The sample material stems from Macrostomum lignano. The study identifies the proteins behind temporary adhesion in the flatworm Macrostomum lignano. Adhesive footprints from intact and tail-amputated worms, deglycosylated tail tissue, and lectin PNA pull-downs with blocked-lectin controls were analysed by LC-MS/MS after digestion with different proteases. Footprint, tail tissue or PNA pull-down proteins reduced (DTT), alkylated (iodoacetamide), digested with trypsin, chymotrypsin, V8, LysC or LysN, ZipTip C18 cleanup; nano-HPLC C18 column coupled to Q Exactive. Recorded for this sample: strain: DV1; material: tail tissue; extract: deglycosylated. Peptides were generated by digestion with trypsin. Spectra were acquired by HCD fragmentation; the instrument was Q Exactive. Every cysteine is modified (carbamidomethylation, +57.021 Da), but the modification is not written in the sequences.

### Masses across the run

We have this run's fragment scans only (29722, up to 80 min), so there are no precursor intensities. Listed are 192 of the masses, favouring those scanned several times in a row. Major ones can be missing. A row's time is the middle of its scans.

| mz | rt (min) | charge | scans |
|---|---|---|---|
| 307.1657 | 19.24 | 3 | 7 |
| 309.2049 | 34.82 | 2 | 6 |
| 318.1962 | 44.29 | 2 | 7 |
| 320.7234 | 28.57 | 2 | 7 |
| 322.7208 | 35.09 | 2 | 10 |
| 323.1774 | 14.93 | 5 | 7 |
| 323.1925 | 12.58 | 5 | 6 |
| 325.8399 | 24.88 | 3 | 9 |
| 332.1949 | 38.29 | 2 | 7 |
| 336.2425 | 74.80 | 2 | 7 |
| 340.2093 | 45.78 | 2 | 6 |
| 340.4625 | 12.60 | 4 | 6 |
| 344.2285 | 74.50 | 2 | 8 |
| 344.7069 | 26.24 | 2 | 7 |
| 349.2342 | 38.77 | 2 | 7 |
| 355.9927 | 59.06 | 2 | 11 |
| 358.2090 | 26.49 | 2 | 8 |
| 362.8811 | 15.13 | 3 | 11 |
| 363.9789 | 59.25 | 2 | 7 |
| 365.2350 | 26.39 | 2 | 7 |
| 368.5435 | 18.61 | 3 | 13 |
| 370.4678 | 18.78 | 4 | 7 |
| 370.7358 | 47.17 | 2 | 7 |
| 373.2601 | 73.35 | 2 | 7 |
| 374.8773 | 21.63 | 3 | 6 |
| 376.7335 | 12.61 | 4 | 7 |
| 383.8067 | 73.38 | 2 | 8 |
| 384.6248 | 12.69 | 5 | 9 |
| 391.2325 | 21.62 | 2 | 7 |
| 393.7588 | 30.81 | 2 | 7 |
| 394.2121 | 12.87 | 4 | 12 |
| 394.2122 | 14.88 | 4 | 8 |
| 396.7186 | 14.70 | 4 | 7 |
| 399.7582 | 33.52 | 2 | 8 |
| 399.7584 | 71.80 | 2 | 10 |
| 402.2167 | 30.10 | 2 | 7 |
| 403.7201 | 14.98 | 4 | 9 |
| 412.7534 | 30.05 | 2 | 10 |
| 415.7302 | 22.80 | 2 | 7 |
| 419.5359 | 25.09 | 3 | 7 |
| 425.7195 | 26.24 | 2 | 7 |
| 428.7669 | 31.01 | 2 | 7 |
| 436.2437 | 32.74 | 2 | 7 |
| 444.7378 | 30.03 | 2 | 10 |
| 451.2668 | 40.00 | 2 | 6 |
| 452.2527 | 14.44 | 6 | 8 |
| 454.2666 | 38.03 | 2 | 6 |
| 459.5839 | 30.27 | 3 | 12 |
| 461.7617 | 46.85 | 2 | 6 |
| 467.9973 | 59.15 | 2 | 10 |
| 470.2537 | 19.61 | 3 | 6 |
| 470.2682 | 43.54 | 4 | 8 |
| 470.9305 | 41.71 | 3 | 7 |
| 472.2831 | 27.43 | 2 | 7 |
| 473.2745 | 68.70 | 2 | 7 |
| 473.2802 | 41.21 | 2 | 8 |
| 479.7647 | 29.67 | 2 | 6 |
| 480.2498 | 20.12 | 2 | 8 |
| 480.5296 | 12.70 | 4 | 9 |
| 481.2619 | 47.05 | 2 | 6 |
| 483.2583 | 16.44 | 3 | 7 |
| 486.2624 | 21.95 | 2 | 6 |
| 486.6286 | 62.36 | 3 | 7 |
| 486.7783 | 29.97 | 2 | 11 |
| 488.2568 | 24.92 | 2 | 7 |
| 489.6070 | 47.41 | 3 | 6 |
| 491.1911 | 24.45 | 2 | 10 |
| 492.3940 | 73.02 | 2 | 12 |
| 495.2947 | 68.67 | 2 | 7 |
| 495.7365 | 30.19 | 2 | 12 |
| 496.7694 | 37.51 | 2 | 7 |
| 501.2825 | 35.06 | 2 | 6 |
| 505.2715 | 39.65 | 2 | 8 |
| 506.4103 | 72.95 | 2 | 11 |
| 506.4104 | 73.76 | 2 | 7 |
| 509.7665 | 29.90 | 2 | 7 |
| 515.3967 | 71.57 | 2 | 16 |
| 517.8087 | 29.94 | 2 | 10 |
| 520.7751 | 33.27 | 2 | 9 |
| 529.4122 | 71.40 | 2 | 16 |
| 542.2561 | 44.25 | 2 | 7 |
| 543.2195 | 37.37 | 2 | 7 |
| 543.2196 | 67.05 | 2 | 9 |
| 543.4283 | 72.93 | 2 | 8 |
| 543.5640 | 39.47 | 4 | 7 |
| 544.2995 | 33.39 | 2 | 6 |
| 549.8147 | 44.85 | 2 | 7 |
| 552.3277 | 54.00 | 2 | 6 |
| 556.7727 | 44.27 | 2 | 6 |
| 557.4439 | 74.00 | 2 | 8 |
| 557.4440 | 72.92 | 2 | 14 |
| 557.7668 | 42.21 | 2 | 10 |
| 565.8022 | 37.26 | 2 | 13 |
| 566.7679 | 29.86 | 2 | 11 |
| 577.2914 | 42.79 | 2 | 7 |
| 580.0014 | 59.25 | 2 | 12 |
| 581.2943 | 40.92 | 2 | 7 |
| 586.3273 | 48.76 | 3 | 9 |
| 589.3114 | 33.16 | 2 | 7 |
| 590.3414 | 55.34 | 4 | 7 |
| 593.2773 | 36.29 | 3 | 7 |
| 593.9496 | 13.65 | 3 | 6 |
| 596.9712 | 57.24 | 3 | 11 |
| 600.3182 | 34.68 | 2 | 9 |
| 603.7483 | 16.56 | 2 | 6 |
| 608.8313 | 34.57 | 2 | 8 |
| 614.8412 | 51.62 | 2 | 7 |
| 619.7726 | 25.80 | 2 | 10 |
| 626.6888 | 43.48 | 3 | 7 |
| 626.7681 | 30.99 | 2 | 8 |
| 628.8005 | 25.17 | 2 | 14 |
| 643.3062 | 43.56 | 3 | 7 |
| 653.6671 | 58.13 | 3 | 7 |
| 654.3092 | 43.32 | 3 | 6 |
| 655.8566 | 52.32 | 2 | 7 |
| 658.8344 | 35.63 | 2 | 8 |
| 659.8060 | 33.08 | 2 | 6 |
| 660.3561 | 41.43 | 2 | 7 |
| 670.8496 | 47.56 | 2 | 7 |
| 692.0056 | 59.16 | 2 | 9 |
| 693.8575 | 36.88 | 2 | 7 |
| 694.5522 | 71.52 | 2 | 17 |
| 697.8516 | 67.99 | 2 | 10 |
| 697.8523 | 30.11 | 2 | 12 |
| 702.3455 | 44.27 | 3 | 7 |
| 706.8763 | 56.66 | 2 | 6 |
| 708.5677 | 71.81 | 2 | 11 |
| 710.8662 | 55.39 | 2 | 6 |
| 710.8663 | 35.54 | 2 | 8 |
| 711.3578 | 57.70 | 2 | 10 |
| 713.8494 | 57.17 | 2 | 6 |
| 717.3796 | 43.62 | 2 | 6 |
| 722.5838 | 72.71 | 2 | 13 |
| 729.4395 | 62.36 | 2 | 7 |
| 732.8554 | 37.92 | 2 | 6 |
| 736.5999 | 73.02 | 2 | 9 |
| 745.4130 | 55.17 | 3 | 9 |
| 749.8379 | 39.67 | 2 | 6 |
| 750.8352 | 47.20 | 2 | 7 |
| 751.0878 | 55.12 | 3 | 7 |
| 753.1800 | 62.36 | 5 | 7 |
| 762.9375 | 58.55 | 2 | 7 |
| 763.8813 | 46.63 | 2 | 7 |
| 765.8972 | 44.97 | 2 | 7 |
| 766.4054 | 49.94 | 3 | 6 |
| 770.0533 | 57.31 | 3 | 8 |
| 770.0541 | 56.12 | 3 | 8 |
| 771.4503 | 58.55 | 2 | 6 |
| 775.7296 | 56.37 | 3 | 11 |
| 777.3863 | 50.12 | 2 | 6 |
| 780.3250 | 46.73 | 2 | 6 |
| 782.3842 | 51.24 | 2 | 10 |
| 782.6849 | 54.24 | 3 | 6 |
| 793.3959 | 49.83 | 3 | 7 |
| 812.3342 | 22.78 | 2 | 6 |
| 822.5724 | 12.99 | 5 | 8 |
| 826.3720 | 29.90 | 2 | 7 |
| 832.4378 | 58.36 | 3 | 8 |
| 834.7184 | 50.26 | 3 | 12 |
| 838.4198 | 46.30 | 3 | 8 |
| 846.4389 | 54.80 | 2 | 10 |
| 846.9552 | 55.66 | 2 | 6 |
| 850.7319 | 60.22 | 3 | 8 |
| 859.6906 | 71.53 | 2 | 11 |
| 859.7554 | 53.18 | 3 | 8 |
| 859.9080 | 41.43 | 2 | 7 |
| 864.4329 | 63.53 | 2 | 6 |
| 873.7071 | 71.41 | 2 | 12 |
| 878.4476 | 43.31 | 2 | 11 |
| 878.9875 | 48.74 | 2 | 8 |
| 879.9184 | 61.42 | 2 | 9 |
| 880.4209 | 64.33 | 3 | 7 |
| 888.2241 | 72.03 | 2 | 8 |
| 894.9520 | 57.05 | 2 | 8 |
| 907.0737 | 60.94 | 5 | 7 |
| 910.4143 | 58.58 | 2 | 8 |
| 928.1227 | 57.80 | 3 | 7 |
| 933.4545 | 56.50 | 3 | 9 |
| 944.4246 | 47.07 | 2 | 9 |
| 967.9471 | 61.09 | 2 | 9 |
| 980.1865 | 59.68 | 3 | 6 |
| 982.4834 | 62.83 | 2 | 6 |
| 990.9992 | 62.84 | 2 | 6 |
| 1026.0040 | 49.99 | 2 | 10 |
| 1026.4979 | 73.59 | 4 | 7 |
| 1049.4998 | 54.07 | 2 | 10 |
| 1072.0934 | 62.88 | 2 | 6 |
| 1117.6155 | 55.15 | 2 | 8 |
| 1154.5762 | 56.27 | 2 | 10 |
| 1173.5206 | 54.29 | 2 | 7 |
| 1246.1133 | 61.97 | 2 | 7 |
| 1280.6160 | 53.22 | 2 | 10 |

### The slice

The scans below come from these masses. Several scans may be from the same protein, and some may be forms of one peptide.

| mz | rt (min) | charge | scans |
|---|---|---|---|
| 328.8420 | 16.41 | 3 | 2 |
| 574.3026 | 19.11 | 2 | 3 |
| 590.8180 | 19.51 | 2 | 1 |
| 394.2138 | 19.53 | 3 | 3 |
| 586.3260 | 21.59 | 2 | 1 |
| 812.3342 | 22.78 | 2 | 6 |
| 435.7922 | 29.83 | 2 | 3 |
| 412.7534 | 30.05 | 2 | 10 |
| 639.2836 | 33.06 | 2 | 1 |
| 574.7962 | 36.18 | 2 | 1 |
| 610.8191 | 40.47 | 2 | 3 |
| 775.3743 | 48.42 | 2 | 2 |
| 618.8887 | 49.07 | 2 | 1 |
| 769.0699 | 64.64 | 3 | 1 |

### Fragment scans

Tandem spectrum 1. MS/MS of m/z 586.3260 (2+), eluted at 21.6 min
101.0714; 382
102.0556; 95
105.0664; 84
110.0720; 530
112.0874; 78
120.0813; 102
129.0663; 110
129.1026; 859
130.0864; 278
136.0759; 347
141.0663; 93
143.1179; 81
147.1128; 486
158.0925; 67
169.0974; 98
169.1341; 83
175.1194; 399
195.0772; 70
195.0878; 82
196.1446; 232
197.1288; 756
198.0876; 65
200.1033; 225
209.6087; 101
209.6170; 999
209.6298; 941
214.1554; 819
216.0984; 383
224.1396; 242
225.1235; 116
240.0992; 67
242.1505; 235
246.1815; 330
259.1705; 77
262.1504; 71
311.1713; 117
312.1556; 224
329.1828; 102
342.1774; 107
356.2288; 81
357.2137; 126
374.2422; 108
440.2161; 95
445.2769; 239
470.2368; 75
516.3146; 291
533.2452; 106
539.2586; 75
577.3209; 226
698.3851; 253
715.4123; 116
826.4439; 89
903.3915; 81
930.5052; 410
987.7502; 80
Assignment: QLSQQAAAQVK
Estimated probability: 99%
Protein: Adenylosuccinate lyase (A0A1I8GNN5)
What each peak is:
101.0714; 382 [a1]
102.0556; 95 [none]
105.0664; 84 [none]
110.0720; 530 [none]
112.0874; 78 [none]
120.0813; 102 [none]
129.0663; 110 [none]
129.1026; 859 [y1-H2O]
130.0864; 278 [y1-NH3]
136.0759; 347 [none]
141.0663; 93 [none]
143.1179; 81 [none]
147.1128; 486 [y1]
158.0925; 67 [none]
169.0974; 98 [none]
169.1341; 83 [none]
175.1194; 399 [none]
195.0772; 70 [none]
195.0878; 82 [none]
196.1446; 232 [none]
197.1288; 756 [none]
198.0876; 65 [int(SQ-H2O)]
200.1033; 225 [int(QA)]
209.6087; 101 [none]
209.6170; 999 [none]
209.6298; 941 [none]
214.1554; 819 [a2]
216.0984; 383 [int(SQ)]
224.1396; 242 [b2-H2O]
225.1235; 116 [b2-NH3]
240.0992; 67 [none]
242.1505; 235 [b2]
246.1815; 330 [y2]
259.1705; 77 [none]
262.1504; 71 [none]
311.1713; 117 [b3-H2O]
312.1556; 224 [b3-NH3]
329.1828; 102 [b3]
342.1774; 107 [int(QAAA)]
356.2288; 81 [y3-H2O]
357.2137; 126 [y3-NH3]
374.2422; 108 [y3]
440.2161; 95 [b4-NH3]
445.2769; 239 [y4]
470.2368; 75 [none]
516.3146; 291 [y5]
533.2452; 106 [none]
539.2586; 75 [none]
577.3209; 226 [precursor-H2O++]
698.3851; 253 [y7-NH3]
715.4123; 116 [y7]
826.4439; 89 [y8-NH3]
903.3915; 81 [none]
930.5052; 410 [y9]
987.7502; 80 [none]

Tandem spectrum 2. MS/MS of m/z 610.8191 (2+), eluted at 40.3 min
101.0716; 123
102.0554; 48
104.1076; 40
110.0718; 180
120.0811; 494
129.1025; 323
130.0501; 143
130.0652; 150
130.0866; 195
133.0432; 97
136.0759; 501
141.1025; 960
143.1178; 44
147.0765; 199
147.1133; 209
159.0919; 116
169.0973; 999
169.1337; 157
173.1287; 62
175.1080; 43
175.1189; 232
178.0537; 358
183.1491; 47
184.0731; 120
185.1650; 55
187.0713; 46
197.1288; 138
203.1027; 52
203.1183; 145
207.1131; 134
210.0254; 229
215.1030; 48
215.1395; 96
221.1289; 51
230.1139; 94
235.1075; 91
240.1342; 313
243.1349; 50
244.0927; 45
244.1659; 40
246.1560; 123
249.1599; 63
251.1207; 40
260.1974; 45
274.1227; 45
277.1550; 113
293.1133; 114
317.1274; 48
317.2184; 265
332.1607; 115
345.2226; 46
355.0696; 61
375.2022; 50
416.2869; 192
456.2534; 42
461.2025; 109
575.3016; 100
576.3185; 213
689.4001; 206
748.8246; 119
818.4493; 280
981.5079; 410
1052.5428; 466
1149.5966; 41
Assignment: APAYEICVGLK
Estimated probability: 99%
Protein: 60S ribosomal protein L36 (A0A1I8IBM5)
What each peak is:
101.0716; 123 [none]
102.0554; 48 [imm(E)]
104.1076; 40 [none]
110.0718; 180 [none]
120.0811; 494 [none]
129.1025; 323 [y1-H2O]
130.0501; 143 [none]
130.0652; 150 [none]
130.0866; 195 [y1-NH3]
133.0432; 97 [imm(C(cam))]
136.0759; 501 [imm(Y)]
141.1025; 960 [a2]
143.1178; 44 [none]
147.0765; 199 [none]
147.1133; 209 [y1]
159.0919; 116 [none]
169.0973; 999 [b2]
169.1337; 157 [none]
173.1287; 62 [none]
175.1080; 43 [none]
175.1189; 232 [none]
178.0537; 358 [none]
183.1491; 47 [none]
184.0731; 120 [none]
185.1650; 55 [none]
187.0713; 46 [none]
197.1288; 138 [none]
203.1027; 52 [none]
203.1183; 145 [none]
207.1131; 134 [int(AY-CO)]
210.0254; 229 [none]
215.1030; 48 [none]
215.1395; 96 [int(EI-CO)]
221.1289; 51 [none]
230.1139; 94 [none]
235.1075; 91 [int(AY)]
240.1342; 313 [b3]
243.1349; 50 [int(EI)]
244.0927; 45 [none]
244.1659; 40 [none]
246.1560; 123 [none]
249.1599; 63 [none]
251.1207; 40 [none]
260.1974; 45 [y2]
274.1227; 45 [int(IC)]
277.1550; 113 [none]
293.1133; 114 [int(YE)]
317.1274; 48 [int(CVG)]
317.2184; 265 [y3]
332.1607; 115 [int(PAY)]
345.2226; 46 [none]
355.0696; 61 [none]
375.2022; 50 [none]
416.2869; 192 [y4]
456.2534; 42 [none]
461.2025; 109 [int(PAYE)]
575.3016; 100 [y10++]
576.3185; 213 [y5]
689.4001; 206 [y6]
748.8246; 119 [none]
818.4493; 280 [y7]
981.5079; 410 [y8]
1052.5428; 466 [y9]
1149.5966; 41 [y10]

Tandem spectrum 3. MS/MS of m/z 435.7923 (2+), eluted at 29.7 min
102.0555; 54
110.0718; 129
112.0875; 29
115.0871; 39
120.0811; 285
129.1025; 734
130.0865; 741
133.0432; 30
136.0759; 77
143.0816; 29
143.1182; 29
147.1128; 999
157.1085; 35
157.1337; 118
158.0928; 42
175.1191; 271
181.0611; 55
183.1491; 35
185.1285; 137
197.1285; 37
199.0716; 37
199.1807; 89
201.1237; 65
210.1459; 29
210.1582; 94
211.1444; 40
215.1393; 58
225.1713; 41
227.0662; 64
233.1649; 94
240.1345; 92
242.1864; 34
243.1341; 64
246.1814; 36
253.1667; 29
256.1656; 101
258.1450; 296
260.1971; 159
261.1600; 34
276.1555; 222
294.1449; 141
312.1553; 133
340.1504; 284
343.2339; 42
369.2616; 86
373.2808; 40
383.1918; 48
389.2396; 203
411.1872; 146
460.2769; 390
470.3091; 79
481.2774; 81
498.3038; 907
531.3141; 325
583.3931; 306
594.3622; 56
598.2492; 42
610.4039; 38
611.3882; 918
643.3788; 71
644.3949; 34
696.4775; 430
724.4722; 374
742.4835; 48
Assignment: RIVELLK
Estimated probability: 95%
Protein: 60S ribosomal protein L36 (A0A1I8IBM5)
What each peak is:
102.0555; 54 [imm(E)]
110.0718; 129 [none]
112.0875; 29 [imm(R-NH3)]
115.0871; 39 [none]
120.0811; 285 [none]
129.1025; 734 [y1-H2O]
130.0865; 741 [y1-NH3]
133.0432; 30 [none]
136.0759; 77 [none]
143.0816; 29 [none]
143.1182; 29 [none]
147.1128; 999 [y1]
157.1085; 35 [none]
157.1337; 118 [none]
158.0928; 42 [none]
175.1191; 271 [none]
181.0611; 55 [none]
183.1491; 35 [none]
185.1285; 137 [none]
197.1285; 37 [none]
199.0716; 37 [none]
199.1807; 89 [none]
201.1237; 65 [none]
210.1459; 29 [none]
210.1582; 94 [none]
211.1444; 40 [none]
215.1393; 58 [int(EL-CO)]
225.1713; 41 [none]
227.0662; 64 [none]
233.1649; 94 [none]
240.1345; 92 [none]
242.1864; 34 [y2-H2O]
243.1341; 64 [int(EL)]
246.1814; 36 [none]
253.1667; 29 [b2-NH3]
256.1656; 101 [none]
258.1450; 296 [none]
260.1971; 159 [y2]
261.1600; 34 [none]
276.1555; 222 [none]
294.1449; 141 [none]
312.1553; 133 [none]
340.1504; 284 [none]
343.2339; 42 [none]
369.2616; 86 [b3]
373.2808; 40 [y3]
383.1918; 48 [none]
389.2396; 203 [none]
411.1872; 146 [none]
460.2769; 390 [none]
470.3091; 79 [a4]
481.2774; 81 [b4-NH3]
498.3038; 907 [b4]
531.3141; 325 [none]
583.3931; 306 [a5]
594.3622; 56 [b5-NH3]
598.2492; 42 [none]
610.4039; 38 [none]
611.3882; 918 [b5]
643.3788; 71 [none]
644.3949; 34 [none]
696.4775; 430 [a6]
724.4722; 374 [b6]
742.4835; 48 [none]

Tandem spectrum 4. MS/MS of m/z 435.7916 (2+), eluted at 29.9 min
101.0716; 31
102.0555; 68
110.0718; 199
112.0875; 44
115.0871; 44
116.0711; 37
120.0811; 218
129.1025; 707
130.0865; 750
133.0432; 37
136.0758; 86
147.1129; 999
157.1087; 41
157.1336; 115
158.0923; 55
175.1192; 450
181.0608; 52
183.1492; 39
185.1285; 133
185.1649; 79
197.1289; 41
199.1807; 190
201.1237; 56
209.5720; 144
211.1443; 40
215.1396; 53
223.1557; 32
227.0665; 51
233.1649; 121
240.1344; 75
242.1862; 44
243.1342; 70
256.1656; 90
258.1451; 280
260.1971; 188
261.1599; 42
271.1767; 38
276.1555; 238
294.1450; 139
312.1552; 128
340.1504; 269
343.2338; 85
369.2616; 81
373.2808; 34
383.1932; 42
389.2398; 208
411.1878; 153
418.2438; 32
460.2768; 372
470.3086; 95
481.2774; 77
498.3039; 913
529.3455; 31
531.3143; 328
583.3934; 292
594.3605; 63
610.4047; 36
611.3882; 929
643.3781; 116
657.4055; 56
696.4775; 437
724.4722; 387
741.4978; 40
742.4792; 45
The same precursor as scan 3 and at about the same time. Shared peaks include that scan's b3, b4, b5, b6, y1, y2 and y3.
Assignment: RIVELLK
Estimated probability: 90%
Protein: 60S ribosomal protein L36 (A0A1I8IBM5)
What each peak is:
101.0716; 31 [none]
102.0555; 68 [imm(E)]
110.0718; 199 [none]
112.0875; 44 [imm(R-NH3)]
115.0871; 44 [none]
116.0711; 37 [none]
120.0811; 218 [none]
129.1025; 707 [y1-H2O]
130.0865; 750 [y1-NH3]
133.0432; 37 [none]
136.0758; 86 [none]
147.1129; 999 [y1]
157.1087; 41 [none]
157.1336; 115 [none]
158.0923; 55 [none]
175.1192; 450 [none]
181.0608; 52 [none]
183.1492; 39 [none]
185.1285; 133 [none]
185.1649; 79 [none]
197.1289; 41 [none]
199.1807; 190 [none]
201.1237; 56 [none]
209.5720; 144 [none]
211.1443; 40 [none]
215.1396; 53 [int(EL-CO)]
223.1557; 32 [none]
227.0665; 51 [none]
233.1649; 121 [none]
240.1344; 75 [none]
242.1862; 44 [y2-H2O]
243.1342; 70 [int(EL)]
256.1656; 90 [none]
258.1451; 280 [none]
260.1971; 188 [y2]
261.1599; 42 [none]
271.1767; 38 [none]
276.1555; 238 [none]
294.1450; 139 [none]
312.1552; 128 [none]
340.1504; 269 [none]
343.2338; 85 [none]
369.2616; 81 [b3]
373.2808; 34 [y3]
383.1932; 42 [none]
389.2398; 208 [none]
411.1878; 153 [none]
418.2438; 32 [none]
460.2768; 372 [none]
470.3086; 95 [a4]
481.2774; 77 [b4-NH3]
498.3039; 913 [b4]
529.3455; 31 [none]
531.3143; 328 [none]
583.3934; 292 [a5]
594.3605; 63 [b5-NH3]
610.4047; 36 [none]
611.3882; 929 [b5]
643.3781; 116 [none]
657.4055; 56 [none]
696.4775; 437 [a6]
724.4722; 387 [b6]
741.4978; 40 [none]
742.4792; 45 [none]

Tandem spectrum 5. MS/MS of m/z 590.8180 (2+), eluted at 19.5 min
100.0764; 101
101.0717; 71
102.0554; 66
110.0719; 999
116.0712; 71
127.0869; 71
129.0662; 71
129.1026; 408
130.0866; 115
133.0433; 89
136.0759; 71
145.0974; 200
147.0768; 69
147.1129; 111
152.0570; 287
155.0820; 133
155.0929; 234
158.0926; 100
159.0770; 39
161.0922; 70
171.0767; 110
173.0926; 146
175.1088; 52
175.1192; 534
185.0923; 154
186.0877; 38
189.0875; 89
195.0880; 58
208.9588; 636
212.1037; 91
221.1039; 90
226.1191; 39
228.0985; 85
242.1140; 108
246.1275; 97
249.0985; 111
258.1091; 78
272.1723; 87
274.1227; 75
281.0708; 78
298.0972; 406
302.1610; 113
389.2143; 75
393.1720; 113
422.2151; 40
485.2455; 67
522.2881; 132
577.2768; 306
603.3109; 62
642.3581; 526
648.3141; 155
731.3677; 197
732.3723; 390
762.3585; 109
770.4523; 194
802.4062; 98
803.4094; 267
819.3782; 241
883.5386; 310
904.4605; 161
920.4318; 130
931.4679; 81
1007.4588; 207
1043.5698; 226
Assignment: HCLKPELQR
Estimated probability: 99%
Protein: ATP synthase subunit epsilon, mitochondrial (BOX15_Mlig013170g3, A0A267G1V7)
What each peak is:
100.0764; 101 [none]
101.0717; 71 [imm(Q)]
102.0554; 66 [imm(E)]
110.0719; 999 [imm(H)]
116.0712; 71 [none]
127.0869; 71 [none]
129.0662; 71 [none]
129.1026; 408 [none]
130.0866; 115 [none]
133.0433; 89 [imm(C(cam))]
136.0759; 71 [none]
145.0974; 200 [none]
147.0768; 69 [none]
147.1129; 111 [none]
152.0570; 287 [none]
155.0820; 133 [none]
155.0929; 234 [none]
158.0926; 100 [y1-NH3]
159.0770; 39 [none]
161.0922; 70 [none]
171.0767; 110 [none]
173.0926; 146 [none]
175.1088; 52 [none]
175.1192; 534 [y1]
185.0923; 154 [none]
186.0877; 38 [none]
189.0875; 89 [none]
195.0880; 58 [none]
208.9588; 636 [none]
212.1037; 91 [none]
221.1039; 90 [none]
226.1191; 39 [none]
228.0985; 85 [none]
242.1140; 108 [none]
246.1275; 97 [none]
249.0985; 111 [none]
258.1091; 78 [none]
272.1723; 87 [none]
274.1227; 75 [none]
281.0708; 78 [none]
298.0972; 406 [b2]
302.1610; 113 [none]
389.2143; 75 [none]
393.1720; 113 [b3-H2O]
422.2151; 40 [none]
485.2455; 67 [none]
522.2881; 132 [y8++]
577.2768; 306 [none]
603.3109; 62 [none]
642.3581; 526 [y5]
648.3141; 155 [none]
731.3677; 197 [none]
732.3723; 390 [none]
762.3585; 109 [none]
770.4523; 194 [y6]
802.4062; 98 [none]
803.4094; 267 [none]
819.3782; 241 [none]
883.5386; 310 [y7]
904.4605; 161 [none]
920.4318; 130 [none]
931.4679; 81 [none]
1007.4588; 207 [none]
1043.5698; 226 [y8]

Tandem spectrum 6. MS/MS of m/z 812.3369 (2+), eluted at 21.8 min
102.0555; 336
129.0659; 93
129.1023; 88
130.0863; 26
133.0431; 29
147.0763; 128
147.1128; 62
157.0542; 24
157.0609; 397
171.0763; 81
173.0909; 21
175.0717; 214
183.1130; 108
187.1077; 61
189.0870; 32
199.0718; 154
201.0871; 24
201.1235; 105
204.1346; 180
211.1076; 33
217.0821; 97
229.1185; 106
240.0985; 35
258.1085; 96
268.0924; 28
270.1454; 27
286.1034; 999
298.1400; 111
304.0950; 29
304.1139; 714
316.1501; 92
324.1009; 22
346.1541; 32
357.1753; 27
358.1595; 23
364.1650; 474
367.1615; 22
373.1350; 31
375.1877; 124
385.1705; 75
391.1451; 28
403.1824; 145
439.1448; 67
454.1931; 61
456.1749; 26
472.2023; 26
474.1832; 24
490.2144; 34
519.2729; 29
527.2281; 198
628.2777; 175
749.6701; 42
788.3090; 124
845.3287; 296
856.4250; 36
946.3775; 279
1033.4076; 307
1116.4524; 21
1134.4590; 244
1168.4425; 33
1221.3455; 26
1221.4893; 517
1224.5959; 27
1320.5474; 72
Assignment: SSEVSTSTGCTYCGK
Estimated probability: 99%
Protein: UPAR/Ly6 domain-containing protein (A0A1I8JGU1)
What each peak is:
102.0555; 336 [imm(E)]
129.0659; 93 [none]
129.1023; 88 [y1-H2O]
130.0863; 26 [y1-NH3]
133.0431; 29 [imm(C(cam))]
147.0763; 128 [a2]
147.1128; 62 [y1]
157.0542; 24 [none]
157.0609; 397 [b2-H2O]
171.0763; 81 [int(ST-H2O)]
173.0909; 21 [none]
175.0717; 214 [b2]
183.1130; 108 [none]
187.1077; 61 [y2-NH3]
189.0870; 32 [int(ST)]
199.0718; 154 [int(SE-H2O)]
201.0871; 24 [none]
201.1235; 105 [int(EV-CO)]
204.1346; 180 [y2]
211.1076; 33 [int(EV-H2O)]
217.0821; 97 [int(SE)]
229.1185; 106 [int(EV)]
240.0985; 35 [none]
258.1085; 96 [none]
268.0924; 28 [none]
270.1454; 27 [none]
286.1034; 999 [b3-H2O]
298.1400; 111 [int(SEV-H2O)]
304.0950; 29 [none]
304.1139; 714 [b3]
316.1501; 92 [int(SEV)]
324.1009; 22 [int(YC)]
346.1541; 32 [y3-H2O]
357.1753; 27 [none]
358.1595; 23 [none]
364.1650; 474 [y3]
367.1615; 22 [none]
373.1350; 31 [none]
375.1877; 124 [a4]
385.1705; 75 [b4-H2O]
391.1451; 28 [none]
403.1824; 145 [b4]
439.1448; 67 [none]
454.1931; 61 [none]
456.1749; 26 [none]
472.2023; 26 [b5-H2O]
474.1832; 24 [none]
490.2144; 34 [b5]
519.2729; 29 [none]
527.2281; 198 [y4]
628.2777; 175 [y5]
749.6701; 42 [none]
788.3090; 124 [y6]
845.3287; 296 [y7]
856.4250; 36 [none]
946.3775; 279 [y8]
1033.4076; 307 [y9]
1116.4524; 21 [y10-H2O]
1134.4590; 244 [y10]
1168.4425; 33 [none]
1221.3455; 26 [none]
1221.4893; 517 [y11]
1224.5959; 27 [none]
1320.5474; 72 [y12]

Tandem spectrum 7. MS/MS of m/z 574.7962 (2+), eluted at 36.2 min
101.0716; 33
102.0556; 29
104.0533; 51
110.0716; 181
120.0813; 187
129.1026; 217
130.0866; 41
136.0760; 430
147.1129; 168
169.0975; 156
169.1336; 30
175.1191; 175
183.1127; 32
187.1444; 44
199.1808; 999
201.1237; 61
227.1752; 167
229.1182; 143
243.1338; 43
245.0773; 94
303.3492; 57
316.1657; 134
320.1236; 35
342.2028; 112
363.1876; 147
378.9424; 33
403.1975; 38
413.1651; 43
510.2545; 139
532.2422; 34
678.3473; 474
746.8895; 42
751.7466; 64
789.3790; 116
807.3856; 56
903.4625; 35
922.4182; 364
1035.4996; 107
Assignment: LLDEPAFSEK
Estimated probability: 99%
Protein: Proteasome subunit alpha type (BOX15_Mlig000340g1, A0A267FAD8)
What each peak is:
101.0716; 33 [none]
102.0556; 29 [imm(E)]
104.0533; 51 [none]
110.0716; 181 [none]
120.0813; 187 [imm(F)]
129.1026; 217 [y1-H2O]
130.0866; 41 [y1-NH3]
136.0760; 430 [none]
147.1129; 168 [y1]
169.0975; 156 [int(PA)]
169.1336; 30 [none]
175.1191; 175 [none]
183.1127; 32 [none]
187.1444; 44 [none]
199.1808; 999 [a2]
201.1237; 61 [int(LD-CO)]
227.1752; 167 [b2]
229.1182; 143 [int(LD)]
243.1338; 43 [none]
245.0773; 94 [int(DE)]
303.3492; 57 [none]
316.1657; 134 [int(PAF)]
320.1236; 35 [none]
342.2028; 112 [b3]
363.1876; 147 [y3]
378.9424; 33 [none]
403.1975; 38 [int(PAFS)]
413.1651; 43 [int(DEPA)]
510.2545; 139 [y4]
532.2422; 34 [int(PAFSE)]
678.3473; 474 [y6]
746.8895; 42 [none]
751.7466; 64 [none]
789.3790; 116 [y7-H2O]
807.3856; 56 [y7]
903.4625; 35 [none]
922.4182; 364 [y8]
1035.4996; 107 [y9]

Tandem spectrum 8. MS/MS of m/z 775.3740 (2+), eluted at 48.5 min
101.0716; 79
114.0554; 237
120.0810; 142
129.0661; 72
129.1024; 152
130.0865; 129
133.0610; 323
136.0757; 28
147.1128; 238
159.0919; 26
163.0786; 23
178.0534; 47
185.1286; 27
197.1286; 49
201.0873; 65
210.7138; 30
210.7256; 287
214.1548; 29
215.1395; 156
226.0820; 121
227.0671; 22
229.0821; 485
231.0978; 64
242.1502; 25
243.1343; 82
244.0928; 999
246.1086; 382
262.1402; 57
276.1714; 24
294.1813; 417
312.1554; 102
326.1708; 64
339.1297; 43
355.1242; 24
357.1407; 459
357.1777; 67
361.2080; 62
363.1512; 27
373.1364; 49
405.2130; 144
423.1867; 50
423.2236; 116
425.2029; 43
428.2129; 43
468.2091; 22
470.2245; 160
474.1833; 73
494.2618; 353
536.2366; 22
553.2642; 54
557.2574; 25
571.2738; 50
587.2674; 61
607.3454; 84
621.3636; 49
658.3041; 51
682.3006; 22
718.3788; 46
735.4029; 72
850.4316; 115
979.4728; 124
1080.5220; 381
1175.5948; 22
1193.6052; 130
Assignment: (+42.01)-ADQLTEDQIAEFK
Estimated probability: 99%
Protein: a variant or close relative of Calmodulin (A0A1I8I584)
What each peak is:
101.0716; 79 [imm(Q)]
114.0554; 237 [b1]
120.0810; 142 [imm(F)]
129.0661; 72 [none]
129.1024; 152 [y1-H2O]
130.0865; 129 [y1-NH3]
133.0610; 323 [none]
136.0757; 28 [none]
147.1128; 238 [y1]
159.0919; 26 [none]
163.0786; 23 [none]
178.0534; 47 [none]
185.1286; 27 [int(IA)]
197.1286; 49 [int(LT-H2O)]
201.0873; 65 [a2]
210.7138; 30 [none]
210.7256; 287 [none]
214.1548; 29 [int(QL-CO)]
215.1395; 156 [int(LT)]
226.0820; 121 [none]
227.0671; 22 [none]
229.0821; 485 [b2]
231.0978; 64 [int(TE)]
242.1502; 25 [int(QL)]
243.1343; 82 [none]
244.0928; 999 [int(DQ)]
246.1086; 382 [none]
262.1402; 57 [none]
276.1714; 24 [y2-H2O]
294.1813; 417 [y2]
312.1554; 102 [none]
326.1708; 64 [none]
339.1297; 43 [b3-H2O]
355.1242; 24 [int(EDQ-H2O)]
357.1407; 459 [b3]
357.1777; 67 [int(DQL)]
361.2080; 62 [none]
363.1512; 27 [none]
373.1364; 49 [int(EDQ)]
405.2130; 144 [y3-H2O]
423.1867; 50 [none]
423.2236; 116 [y3]
425.2029; 43 [none]
428.2129; 43 [int(DQIA)]
468.2091; 22 [none]
470.2245; 160 [b4]
474.1833; 73 [int(TEDQ)]
494.2618; 353 [y4]
536.2366; 22 [none]
553.2642; 54 [b5-H2O]
557.2574; 25 [none]
571.2738; 50 [b5]
587.2674; 61 [none]
607.3454; 84 [y5]
621.3636; 49 [none]
658.3041; 51 [none]
682.3006; 22 [b6-H2O]
718.3788; 46 [y6-NH3]
735.4029; 72 [y6]
850.4316; 115 [y7]
979.4728; 124 [y8]
1080.5220; 381 [y9]
1175.5948; 22 [y10-H2O]
1193.6052; 130 [y10]

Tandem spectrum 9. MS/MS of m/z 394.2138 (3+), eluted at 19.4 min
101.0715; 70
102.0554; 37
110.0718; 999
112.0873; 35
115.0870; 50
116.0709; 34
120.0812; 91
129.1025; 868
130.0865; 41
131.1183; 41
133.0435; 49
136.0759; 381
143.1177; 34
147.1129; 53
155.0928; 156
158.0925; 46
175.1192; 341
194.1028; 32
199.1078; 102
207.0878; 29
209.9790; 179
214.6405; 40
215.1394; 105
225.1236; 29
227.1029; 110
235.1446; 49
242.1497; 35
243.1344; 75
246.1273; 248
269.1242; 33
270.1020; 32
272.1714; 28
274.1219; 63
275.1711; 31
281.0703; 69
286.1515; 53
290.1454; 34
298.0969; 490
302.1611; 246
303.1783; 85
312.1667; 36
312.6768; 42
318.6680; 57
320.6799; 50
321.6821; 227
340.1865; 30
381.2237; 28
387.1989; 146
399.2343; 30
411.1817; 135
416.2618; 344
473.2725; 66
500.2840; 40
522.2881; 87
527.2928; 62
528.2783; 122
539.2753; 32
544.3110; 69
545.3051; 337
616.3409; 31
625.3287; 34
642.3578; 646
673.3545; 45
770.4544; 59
Same neutral mass as scan 5, at another charge and at about the same time. Recurring here: scan 5's b2, y1, y5, y6 and y8++.
Assignment: HCLKPELQR
Estimated probability: 99%
Protein: ATP synthase subunit epsilon, mitochondrial (BOX15_Mlig013170g3, A0A267G1V7)
What each peak is:
101.0715; 70 [imm(Q)]
102.0554; 37 [imm(E)]
110.0718; 999 [imm(H)]
112.0873; 35 [imm(R-NH3)]
115.0870; 50 [none]
116.0709; 34 [none]
120.0812; 91 [none]
129.1025; 868 [none]
130.0865; 41 [none]
131.1183; 41 [none]
133.0435; 49 [imm(C(cam))]
136.0759; 381 [none]
143.1177; 34 [none]
147.1129; 53 [none]
155.0928; 156 [none]
158.0925; 46 [y1-NH3]
175.1192; 341 [y1]
194.1028; 32 [none]
199.1078; 102 [int(PE-CO)]
207.0878; 29 [none]
209.9790; 179 [none]
214.6405; 40 [none]
215.1394; 105 [int(EL-CO)]
225.1236; 29 [int(EL-H2O)]
227.1029; 110 [int(PE)]
235.1446; 49 [none]
242.1497; 35 [int(LQ)]
243.1344; 75 [int(EL)]
246.1273; 248 [int(CL-CO)]
269.1242; 33 [none]
270.1020; 32 [a2]
272.1714; 28 [none]
274.1219; 63 [int(CL)]
275.1711; 31 [none]
281.0703; 69 [none]
286.1515; 53 [y2-NH3]
290.1454; 34 [none]
298.0969; 490 [b2]
302.1611; 246 [none]
303.1783; 85 [y2]
312.1667; 36 [none]
312.6768; 42 [y5-H2O++]
318.6680; 57 [b5++]
320.6799; 50 [none]
321.6821; 227 [y5++]
340.1865; 30 [int(PEL)]
381.2237; 28 [none]
387.1989; 146 [none]
399.2343; 30 [y3-NH3]
411.1817; 135 [b3]
416.2618; 344 [y3]
473.2725; 66 [none]
500.2840; 40 [none]
522.2881; 87 [y8++]
527.2928; 62 [y4-H2O]
528.2783; 122 [y4-NH3]
539.2753; 32 [b4]
544.3110; 69 [none]
545.3051; 337 [y4]
616.3409; 31 [none]
625.3287; 34 [y5-NH3]
642.3578; 646 [y5]
673.3545; 45 [none]
770.4544; 59 [y6]

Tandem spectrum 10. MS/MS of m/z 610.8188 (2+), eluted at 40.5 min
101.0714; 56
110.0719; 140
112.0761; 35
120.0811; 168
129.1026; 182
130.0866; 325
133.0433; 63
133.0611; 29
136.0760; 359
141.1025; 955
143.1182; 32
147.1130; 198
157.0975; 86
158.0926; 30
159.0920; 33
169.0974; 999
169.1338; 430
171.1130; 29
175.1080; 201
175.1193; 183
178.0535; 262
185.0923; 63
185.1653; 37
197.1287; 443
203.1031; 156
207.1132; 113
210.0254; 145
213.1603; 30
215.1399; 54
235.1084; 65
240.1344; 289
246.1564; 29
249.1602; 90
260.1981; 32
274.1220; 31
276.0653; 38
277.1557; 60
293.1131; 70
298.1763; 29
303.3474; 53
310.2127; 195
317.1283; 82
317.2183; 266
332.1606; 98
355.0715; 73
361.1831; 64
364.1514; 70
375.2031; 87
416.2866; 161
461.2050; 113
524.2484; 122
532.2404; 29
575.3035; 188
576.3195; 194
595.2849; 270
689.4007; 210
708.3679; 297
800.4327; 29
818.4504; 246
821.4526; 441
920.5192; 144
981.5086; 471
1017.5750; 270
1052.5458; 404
The same precursor as scan 2 and at about the same time. The peaks in common include that scan's y3, y4, y5, y6, y7, y8, y9 and y10++.
Assignment: APAYEICVGLK
Estimated probability: 90%
Protein: 60S ribosomal protein L36 (A0A1I8IBM5)
What each peak is:
101.0714; 56 [none]
110.0719; 140 [none]
112.0761; 35 [none]
120.0811; 168 [none]
129.1026; 182 [y1-H2O]
130.0866; 325 [y1-NH3]
133.0433; 63 [imm(C(cam))]
133.0611; 29 [none]
136.0760; 359 [imm(Y)]
141.1025; 955 [a2]
143.1182; 32 [int(GL-CO)]
147.1130; 198 [y1]
157.0975; 86 [int(VG)]
158.0926; 30 [none]
159.0920; 33 [none]
169.0974; 999 [b2]
169.1338; 430 [none]
171.1130; 29 [int(GL)]
175.1080; 201 [none]
175.1193; 183 [none]
178.0535; 262 [none]
185.0923; 63 [none]
185.1653; 37 [none]
197.1287; 443 [none]
203.1031; 156 [none]
207.1132; 113 [int(AY-CO)]
210.0254; 145 [none]
213.1603; 30 [none]
215.1399; 54 [none]
235.1084; 65 [int(AY)]
240.1344; 289 [b3]
246.1564; 29 [none]
249.1602; 90 [none]
260.1981; 32 [y2]
274.1220; 31 [int(IC)]
276.0653; 38 [none]
277.1557; 60 [none]
293.1131; 70 [int(YE)]
298.1763; 29 [none]
303.3474; 53 [none]
310.2127; 195 [none]
317.1283; 82 [int(CVG)]
317.2183; 266 [y3]
332.1606; 98 [int(PAY)]
355.0715; 73 [none]
361.1831; 64 [none]
364.1514; 70 [int(AYE)]
375.2031; 87 [none]
416.2866; 161 [y4]
461.2050; 113 [int(PAYE)]
524.2484; 122 [none]
532.2404; 29 [b5]
575.3035; 188 [y10++]
576.3195; 194 [y5]
595.2849; 270 [none]
689.4007; 210 [y6]
708.3679; 297 [none]
800.4327; 29 [y7-H2O]
818.4504; 246 [y7]
821.4526; 441 [none]
920.5192; 144 [none]
981.5086; 471 [y8]
1017.5750; 270 [none]
1052.5458; 404 [y9]

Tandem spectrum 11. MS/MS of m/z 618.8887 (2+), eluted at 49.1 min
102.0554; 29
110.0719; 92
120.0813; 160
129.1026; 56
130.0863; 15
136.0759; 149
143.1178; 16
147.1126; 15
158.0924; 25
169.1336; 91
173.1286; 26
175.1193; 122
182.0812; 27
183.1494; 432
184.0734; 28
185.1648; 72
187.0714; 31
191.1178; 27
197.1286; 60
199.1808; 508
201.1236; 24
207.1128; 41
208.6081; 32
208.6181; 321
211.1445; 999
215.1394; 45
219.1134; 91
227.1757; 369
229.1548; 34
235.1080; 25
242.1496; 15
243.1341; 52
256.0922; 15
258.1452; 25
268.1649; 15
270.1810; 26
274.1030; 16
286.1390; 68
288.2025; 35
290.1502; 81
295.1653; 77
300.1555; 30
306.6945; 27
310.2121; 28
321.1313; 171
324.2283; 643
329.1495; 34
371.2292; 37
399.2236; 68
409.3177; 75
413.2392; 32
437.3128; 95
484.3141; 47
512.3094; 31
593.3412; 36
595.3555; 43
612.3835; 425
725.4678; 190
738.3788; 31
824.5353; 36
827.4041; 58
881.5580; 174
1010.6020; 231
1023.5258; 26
Assignment: LLEGVIPVIQR
Estimated probability: 99%
Protein: GLOBIN domain-containing protein (A0A1I8I8W0)
What each peak is:
102.0554; 29 [imm(E)]
110.0719; 92 [none]
120.0813; 160 [none]
129.1026; 56 [none]
130.0863; 15 [none]
136.0759; 149 [none]
143.1178; 16 [none]
147.1126; 15 [none]
158.0924; 25 [y1-NH3]
169.1336; 91 [none]
173.1286; 26 [none]
175.1193; 122 [y1]
182.0812; 27 [none]
183.1494; 432 [none]
184.0734; 28 [none]
185.1648; 72 [none]
187.0714; 31 [none]
191.1178; 27 [none]
197.1286; 60 [none]
199.1808; 508 [a2]
201.1236; 24 [none]
207.1128; 41 [none]
208.6081; 32 [none]
208.6181; 321 [none]
211.1445; 999 [none]
215.1394; 45 [none]
219.1134; 91 [none]
227.1757; 369 [b2]
229.1548; 34 [none]
235.1080; 25 [none]
242.1496; 15 [none]
243.1341; 52 [none]
256.0922; 15 [none]
258.1452; 25 [none]
268.1649; 15 [none]
270.1810; 26 [int(GVI)]
274.1030; 16 [none]
286.1390; 68 [int(EGV)]
288.2025; 35 [none]
290.1502; 81 [none]
295.1653; 77 [none]
300.1555; 30 [int(LEG)]
306.6945; 27 [y5++]
310.2121; 28 [int(VIP)]
321.1313; 171 [none]
324.2283; 643 [none]
329.1495; 34 [none]
371.2292; 37 [none]
399.2236; 68 [int(LEGV)]
409.3177; 75 [none]
413.2392; 32 [b4]
437.3128; 95 [none]
484.3141; 47 [a5]
512.3094; 31 [b5]
593.3412; 36 [none]
595.3555; 43 [y5-NH3]
612.3835; 425 [y5]
725.4678; 190 [y6]
738.3788; 31 [none]
824.5353; 36 [y7]
827.4041; 58 [none]
881.5580; 174 [y8]
1010.6020; 231 [y9]
1023.5258; 26 [none]

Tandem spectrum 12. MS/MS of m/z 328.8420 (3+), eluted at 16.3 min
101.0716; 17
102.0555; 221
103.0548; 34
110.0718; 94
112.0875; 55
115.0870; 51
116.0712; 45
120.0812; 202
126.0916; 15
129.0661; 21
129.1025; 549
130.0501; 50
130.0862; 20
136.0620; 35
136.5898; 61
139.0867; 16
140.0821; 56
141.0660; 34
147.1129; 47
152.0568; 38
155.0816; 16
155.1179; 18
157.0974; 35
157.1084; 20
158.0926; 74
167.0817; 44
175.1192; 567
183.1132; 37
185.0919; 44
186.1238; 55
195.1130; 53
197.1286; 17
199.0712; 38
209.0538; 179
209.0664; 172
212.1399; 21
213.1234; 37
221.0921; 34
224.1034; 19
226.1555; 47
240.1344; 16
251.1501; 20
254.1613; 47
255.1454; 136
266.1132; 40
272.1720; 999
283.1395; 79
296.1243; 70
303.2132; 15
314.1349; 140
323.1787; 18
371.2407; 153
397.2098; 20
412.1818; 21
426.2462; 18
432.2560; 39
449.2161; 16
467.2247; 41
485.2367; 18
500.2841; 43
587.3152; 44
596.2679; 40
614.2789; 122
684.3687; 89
Assignment: DGKPSEVPR
Estimated probability: 99%
Protein: ATP synthase subunit epsilon, mitochondrial (BOX15_Mlig013170g3, A0A267G1V7)
What each peak is:
101.0716; 17 [none]
102.0555; 221 [imm(E)]
103.0548; 34 [none]
110.0718; 94 [none]
112.0875; 55 [imm(R-NH3)]
115.0870; 51 [none]
116.0712; 45 [none]
120.0812; 202 [none]
126.0916; 15 [none]
129.0661; 21 [none]
129.1025; 549 [none]
130.0501; 50 [none]
130.0862; 20 [none]
136.0620; 35 [none]
136.5898; 61 [y2++]
139.0867; 16 [none]
140.0821; 56 [none]
141.0660; 34 [none]
147.1129; 47 [none]
152.0568; 38 [none]
155.0816; 16 [none]
155.1179; 18 [none]
157.0974; 35 [int(PS-CO)]
157.1084; 20 [y1-H2O]
158.0926; 74 [y1-NH3]
167.0817; 44 [int(PS-H2O)]
175.1192; 567 [y1]
183.1132; 37 [none]
185.0919; 44 [int(PS)]
186.1238; 55 [y3++]
195.1130; 53 [none]
197.1286; 17 [int(VP)]
199.0712; 38 [none]
209.0538; 179 [none]
209.0664; 172 [none]
212.1399; 21 [none]
213.1234; 37 [none]
221.0921; 34 [none]
224.1034; 19 [none]
226.1555; 47 [int(KP)]
240.1344; 16 [none]
251.1501; 20 [none]
254.1613; 47 [y2-H2O]
255.1454; 136 [y2-NH3]
266.1132; 40 [none]
272.1720; 999 [y2]
283.1395; 79 [b3-H2O]
296.1243; 70 [int(PSE-H2O)]
303.2132; 15 [none]
314.1349; 140 [int(PSE)]
323.1787; 18 [none]
371.2407; 153 [y3]
397.2098; 20 [none]
412.1818; 21 [none]
426.2462; 18 [none]
432.2560; 39 [none]
449.2161; 16 [none]
467.2247; 41 [b5-H2O]
485.2367; 18 [b5]
500.2841; 43 [y4]
587.3152; 44 [y5]
596.2679; 40 [b6-H2O]
614.2789; 122 [b6]
684.3687; 89 [y6]

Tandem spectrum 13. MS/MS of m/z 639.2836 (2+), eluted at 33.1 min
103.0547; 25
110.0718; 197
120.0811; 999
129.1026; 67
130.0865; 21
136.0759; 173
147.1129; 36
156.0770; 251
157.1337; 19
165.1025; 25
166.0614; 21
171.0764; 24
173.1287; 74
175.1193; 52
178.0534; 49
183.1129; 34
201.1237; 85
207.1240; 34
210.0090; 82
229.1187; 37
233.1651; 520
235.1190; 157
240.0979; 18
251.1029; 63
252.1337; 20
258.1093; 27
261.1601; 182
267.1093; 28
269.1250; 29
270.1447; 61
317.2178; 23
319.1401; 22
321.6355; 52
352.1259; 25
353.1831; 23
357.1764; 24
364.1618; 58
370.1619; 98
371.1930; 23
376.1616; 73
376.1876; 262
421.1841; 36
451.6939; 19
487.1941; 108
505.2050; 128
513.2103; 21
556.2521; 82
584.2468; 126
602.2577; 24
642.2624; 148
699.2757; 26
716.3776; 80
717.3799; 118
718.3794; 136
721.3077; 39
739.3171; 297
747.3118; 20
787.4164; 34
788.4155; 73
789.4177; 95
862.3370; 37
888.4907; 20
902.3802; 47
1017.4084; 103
Assignment: FLDYPHEGYH
Estimated probability: 99%
Protein: Deltameth_res domain-containing protein (BOX15_Mlig015429g10, A0A267DFA6)
What each peak is:
103.0547; 25 [none]
110.0718; 197 [imm(H)]
120.0811; 999 [imm(F)]
129.1026; 67 [none]
130.0865; 21 [none]
136.0759; 173 [imm(Y)]
147.1129; 36 [none]
156.0770; 251 [y1]
157.1337; 19 [none]
165.1025; 25 [none]
166.0614; 21 [none]
171.0764; 24 [none]
173.1287; 74 [none]
175.1193; 52 [none]
178.0534; 49 [none]
183.1129; 34 [none]
201.1237; 85 [int(LD-CO)]
207.1240; 34 [int(PH-CO)]
210.0090; 82 [none]
229.1187; 37 [int(LD)]
233.1651; 520 [a2]
235.1190; 157 [int(PH)]
240.0979; 18 [none]
251.1029; 63 [none]
252.1337; 20 [none]
258.1093; 27 [none]
261.1601; 182 [b2]
267.1093; 28 [int(HE)]
269.1250; 29 [none]
270.1447; 61 [none]
317.2178; 23 [none]
319.1401; 22 [y2]
321.6355; 52 [y5++]
352.1259; 25 [none]
353.1831; 23 [none]
357.1764; 24 [none]
364.1618; 58 [int(PHE)]
370.1619; 98 [y6++]
371.1930; 23 [none]
376.1616; 73 [y3]
376.1876; 262 [b3]
421.1841; 36 [int(PHEG)]
451.6939; 19 [y7++]
487.1941; 108 [y4-H2O]
505.2050; 128 [y4]
513.2103; 21 [int(DYPH)]
556.2521; 82 [none]
584.2468; 126 [int(PHEGY)]
602.2577; 24 [none]
642.2624; 148 [y5]
699.2757; 26 [none]
716.3776; 80 [none]
717.3799; 118 [none]
718.3794; 136 [none]
721.3077; 39 [y6-H2O]
739.3171; 297 [y6]
747.3118; 20 [none]
787.4164; 34 [none]
788.4155; 73 [none]
789.4177; 95 [none]
862.3370; 37 [none]
888.4907; 20 [none]
902.3802; 47 [y7]
1017.4084; 103 [y8]

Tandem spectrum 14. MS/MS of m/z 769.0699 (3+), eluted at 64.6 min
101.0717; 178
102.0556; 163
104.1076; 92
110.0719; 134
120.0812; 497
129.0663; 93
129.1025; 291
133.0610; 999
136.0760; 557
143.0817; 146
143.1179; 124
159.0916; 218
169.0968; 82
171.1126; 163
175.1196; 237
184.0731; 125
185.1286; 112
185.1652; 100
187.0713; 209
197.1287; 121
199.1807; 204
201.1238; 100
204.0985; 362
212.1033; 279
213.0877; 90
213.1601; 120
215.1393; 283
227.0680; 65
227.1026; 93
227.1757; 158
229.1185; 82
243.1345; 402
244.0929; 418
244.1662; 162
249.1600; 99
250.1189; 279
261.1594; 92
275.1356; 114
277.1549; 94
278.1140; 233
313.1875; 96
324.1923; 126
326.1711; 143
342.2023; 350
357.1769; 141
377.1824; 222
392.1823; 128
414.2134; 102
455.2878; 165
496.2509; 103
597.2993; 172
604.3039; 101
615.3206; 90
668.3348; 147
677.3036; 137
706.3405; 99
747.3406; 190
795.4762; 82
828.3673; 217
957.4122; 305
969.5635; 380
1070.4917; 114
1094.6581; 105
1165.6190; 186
Assignment: IGIAAQALGIGQAALECATSYAR
Estimated probability: 90%
Protein: Short-chain specific acyl-CoA dehydrogenase, mitochondrial (BOX15_Mlig005140g1, A0A267ENL6)
What each peak is:
101.0717; 178 [imm(Q)]
102.0556; 163 [imm(E)]
104.1076; 92 [none]
110.0719; 134 [none]
120.0812; 497 [none]
129.0663; 93 [none]
129.1025; 291 [none]
133.0610; 999 [none]
136.0760; 557 [imm(Y)]
143.0817; 146 [none]
143.1179; 124 [a2]
159.0916; 218 [none]
169.0968; 82 [none]
171.1126; 163 [b2]
175.1196; 237 [y1]
184.0731; 125 [none]
185.1286; 112 [none]
185.1652; 100 [none]
187.0713; 209 [none]
197.1287; 121 [none]
199.1807; 204 [none]
201.1238; 100 [none]
204.0985; 362 [none]
212.1033; 279 [none]
213.0877; 90 [none]
213.1601; 120 [none]
215.1393; 283 [none]
227.0680; 65 [none]
227.1026; 93 [none]
227.1757; 158 [none]
229.1185; 82 [none]
243.1345; 402 [none]
244.0929; 418 [none]
244.1662; 162 [none]
249.1600; 99 [none]
250.1189; 279 [none]
261.1594; 92 [none]
275.1356; 114 [none]
277.1549; 94 [none]
278.1140; 233 [none]
313.1875; 96 [none]
324.1923; 126 [none]
326.1711; 143 [none]
342.2023; 350 [none]
357.1769; 141 [none]
377.1824; 222 [none]
392.1823; 128 [none]
414.2134; 102 [none]
455.2878; 165 [none]
496.2509; 103 [y4]
597.2993; 172 [y5]
604.3039; 101 [none]
615.3206; 90 [none]
668.3348; 147 [y6]
677.3036; 137 [none]
706.3405; 99 [none]
747.3406; 190 [none]
795.4762; 82 [b9]
828.3673; 217 [y7]
957.4122; 305 [y8]
969.5635; 380 [none]
1070.4917; 114 [y9]
1094.6581; 105 [none]
1165.6190; 186 [none]

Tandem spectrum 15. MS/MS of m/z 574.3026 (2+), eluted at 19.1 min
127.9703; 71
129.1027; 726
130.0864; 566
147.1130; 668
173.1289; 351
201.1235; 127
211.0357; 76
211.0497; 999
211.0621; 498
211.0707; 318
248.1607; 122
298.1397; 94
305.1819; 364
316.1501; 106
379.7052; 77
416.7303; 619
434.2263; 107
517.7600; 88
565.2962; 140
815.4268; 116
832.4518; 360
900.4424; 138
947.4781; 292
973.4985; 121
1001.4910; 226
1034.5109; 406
Assignment: LSGQSDALQTK
Estimated probability: 70%
Protein: Fmp27_GFWDK domain-containing protein (A0A1I8IIC0), if the peptide is right
What each peak is:
127.9703; 71 [none]
129.1027; 726 [y1-H2O]
130.0864; 566 [y1-NH3]
147.1130; 668 [y1]
173.1289; 351 [a2]
201.1235; 127 [b2]
211.0357; 76 [none]
211.0497; 999 [none]
211.0621; 498 [none]
211.0707; 318 [none]
248.1607; 122 [y2]
298.1397; 94 [none]
305.1819; 364 [none]
316.1501; 106 [none]
379.7052; 77 [none]
416.7303; 619 [none]
434.2263; 107 [none]
517.7600; 88 [y10++]
565.2962; 140 [precursor-H2O++]
815.4268; 116 [none]
832.4518; 360 [none]
900.4424; 138 [b9]
947.4781; 292 [y9]
973.4985; 121 [a10]
1001.4910; 226 [b10]
1034.5109; 406 [y10]

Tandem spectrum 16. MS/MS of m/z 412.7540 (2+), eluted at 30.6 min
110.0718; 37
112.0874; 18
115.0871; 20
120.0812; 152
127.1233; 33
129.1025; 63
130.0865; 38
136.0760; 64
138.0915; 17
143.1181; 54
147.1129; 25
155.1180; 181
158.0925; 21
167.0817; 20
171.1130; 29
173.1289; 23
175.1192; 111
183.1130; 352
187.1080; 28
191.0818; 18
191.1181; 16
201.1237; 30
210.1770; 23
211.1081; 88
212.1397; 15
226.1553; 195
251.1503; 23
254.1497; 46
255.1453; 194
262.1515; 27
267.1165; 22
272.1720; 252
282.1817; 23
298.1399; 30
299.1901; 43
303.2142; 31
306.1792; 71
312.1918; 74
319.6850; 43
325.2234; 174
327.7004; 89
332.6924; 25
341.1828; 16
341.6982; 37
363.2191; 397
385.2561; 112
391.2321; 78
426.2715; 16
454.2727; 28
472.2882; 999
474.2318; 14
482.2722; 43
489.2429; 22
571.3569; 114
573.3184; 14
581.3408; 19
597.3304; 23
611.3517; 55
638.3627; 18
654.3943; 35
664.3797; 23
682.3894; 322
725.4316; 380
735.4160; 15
Assignment: unknown

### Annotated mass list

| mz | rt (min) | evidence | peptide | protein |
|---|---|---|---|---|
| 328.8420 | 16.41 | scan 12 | DGKPSEVPR | ATP synthase subunit epsilon, mitochondrial (A0A267G1V7) |
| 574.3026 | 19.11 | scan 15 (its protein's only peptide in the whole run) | LSGQSDALQTK (uncertain) | Fmp27_GFWDK domain-containing protein (A0A1I8IIC0), if the peptide is right (rests on one peptide) |
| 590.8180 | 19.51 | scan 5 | HCLKPELQR | ATP synthase subunit epsilon, mitochondrial (A0A267G1V7) |
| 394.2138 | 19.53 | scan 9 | HCLKPELQR | ATP synthase subunit epsilon, mitochondrial (A0A267G1V7) |
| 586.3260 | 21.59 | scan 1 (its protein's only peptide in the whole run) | QLSQQAAAQVK | Adenylosuccinate lyase (A0A1I8GNN5) (rests on one peptide) |
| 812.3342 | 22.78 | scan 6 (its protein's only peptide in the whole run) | SSEVSTSTGCTYCGK | UPAR/Ly6 domain-containing protein (A0A1I8JGU1) (rests on one peptide) |
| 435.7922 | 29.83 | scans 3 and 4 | RIVELLK | 60S ribosomal protein L36 (A0A1I8IBM5) |
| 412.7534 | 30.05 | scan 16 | unlabelled | - |
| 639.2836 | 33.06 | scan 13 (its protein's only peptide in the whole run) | FLDYPHEGYH | Deltameth_res domain-containing protein (A0A267DFA6) (rests on one peptide) |
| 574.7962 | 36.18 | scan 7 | LLDEPAFSEK | Proteasome subunit alpha type (A0A267FAD8) |
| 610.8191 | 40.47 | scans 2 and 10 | APAYEICVGLK | 60S ribosomal protein L36 (A0A1I8IBM5) |
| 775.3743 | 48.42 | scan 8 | (+42.01)-ADQLTEDQIAEFK | a variant or close relative of Calmodulin (A0A1I8I584) |
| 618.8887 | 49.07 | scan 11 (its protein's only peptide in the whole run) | LLEGVIPVIQR | GLOBIN domain-containing protein (A0A1I8I8W0) (rests on one peptide) |
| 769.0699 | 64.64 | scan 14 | IGIAAQALGIGQAALECATSYAR | Short-chain specific acyl-CoA dehydrogenase, mitochondrial (A0A267ENL6) |

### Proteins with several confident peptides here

- Scans 2, 3, 4 and 10: 2 peptides of 60S ribosomal protein L36 (A0A1I8IBM5). These scans cover residues 115-125 and 169-175 of its 455 residues.
- Scans 5, 9 and 12: 2 peptides of ATP synthase subunit epsilon, mitochondrial (BOX15_Mlig013170g3, A0A267G1V7). These scans cover residues 30-38 and 55-63 of its 68 residues.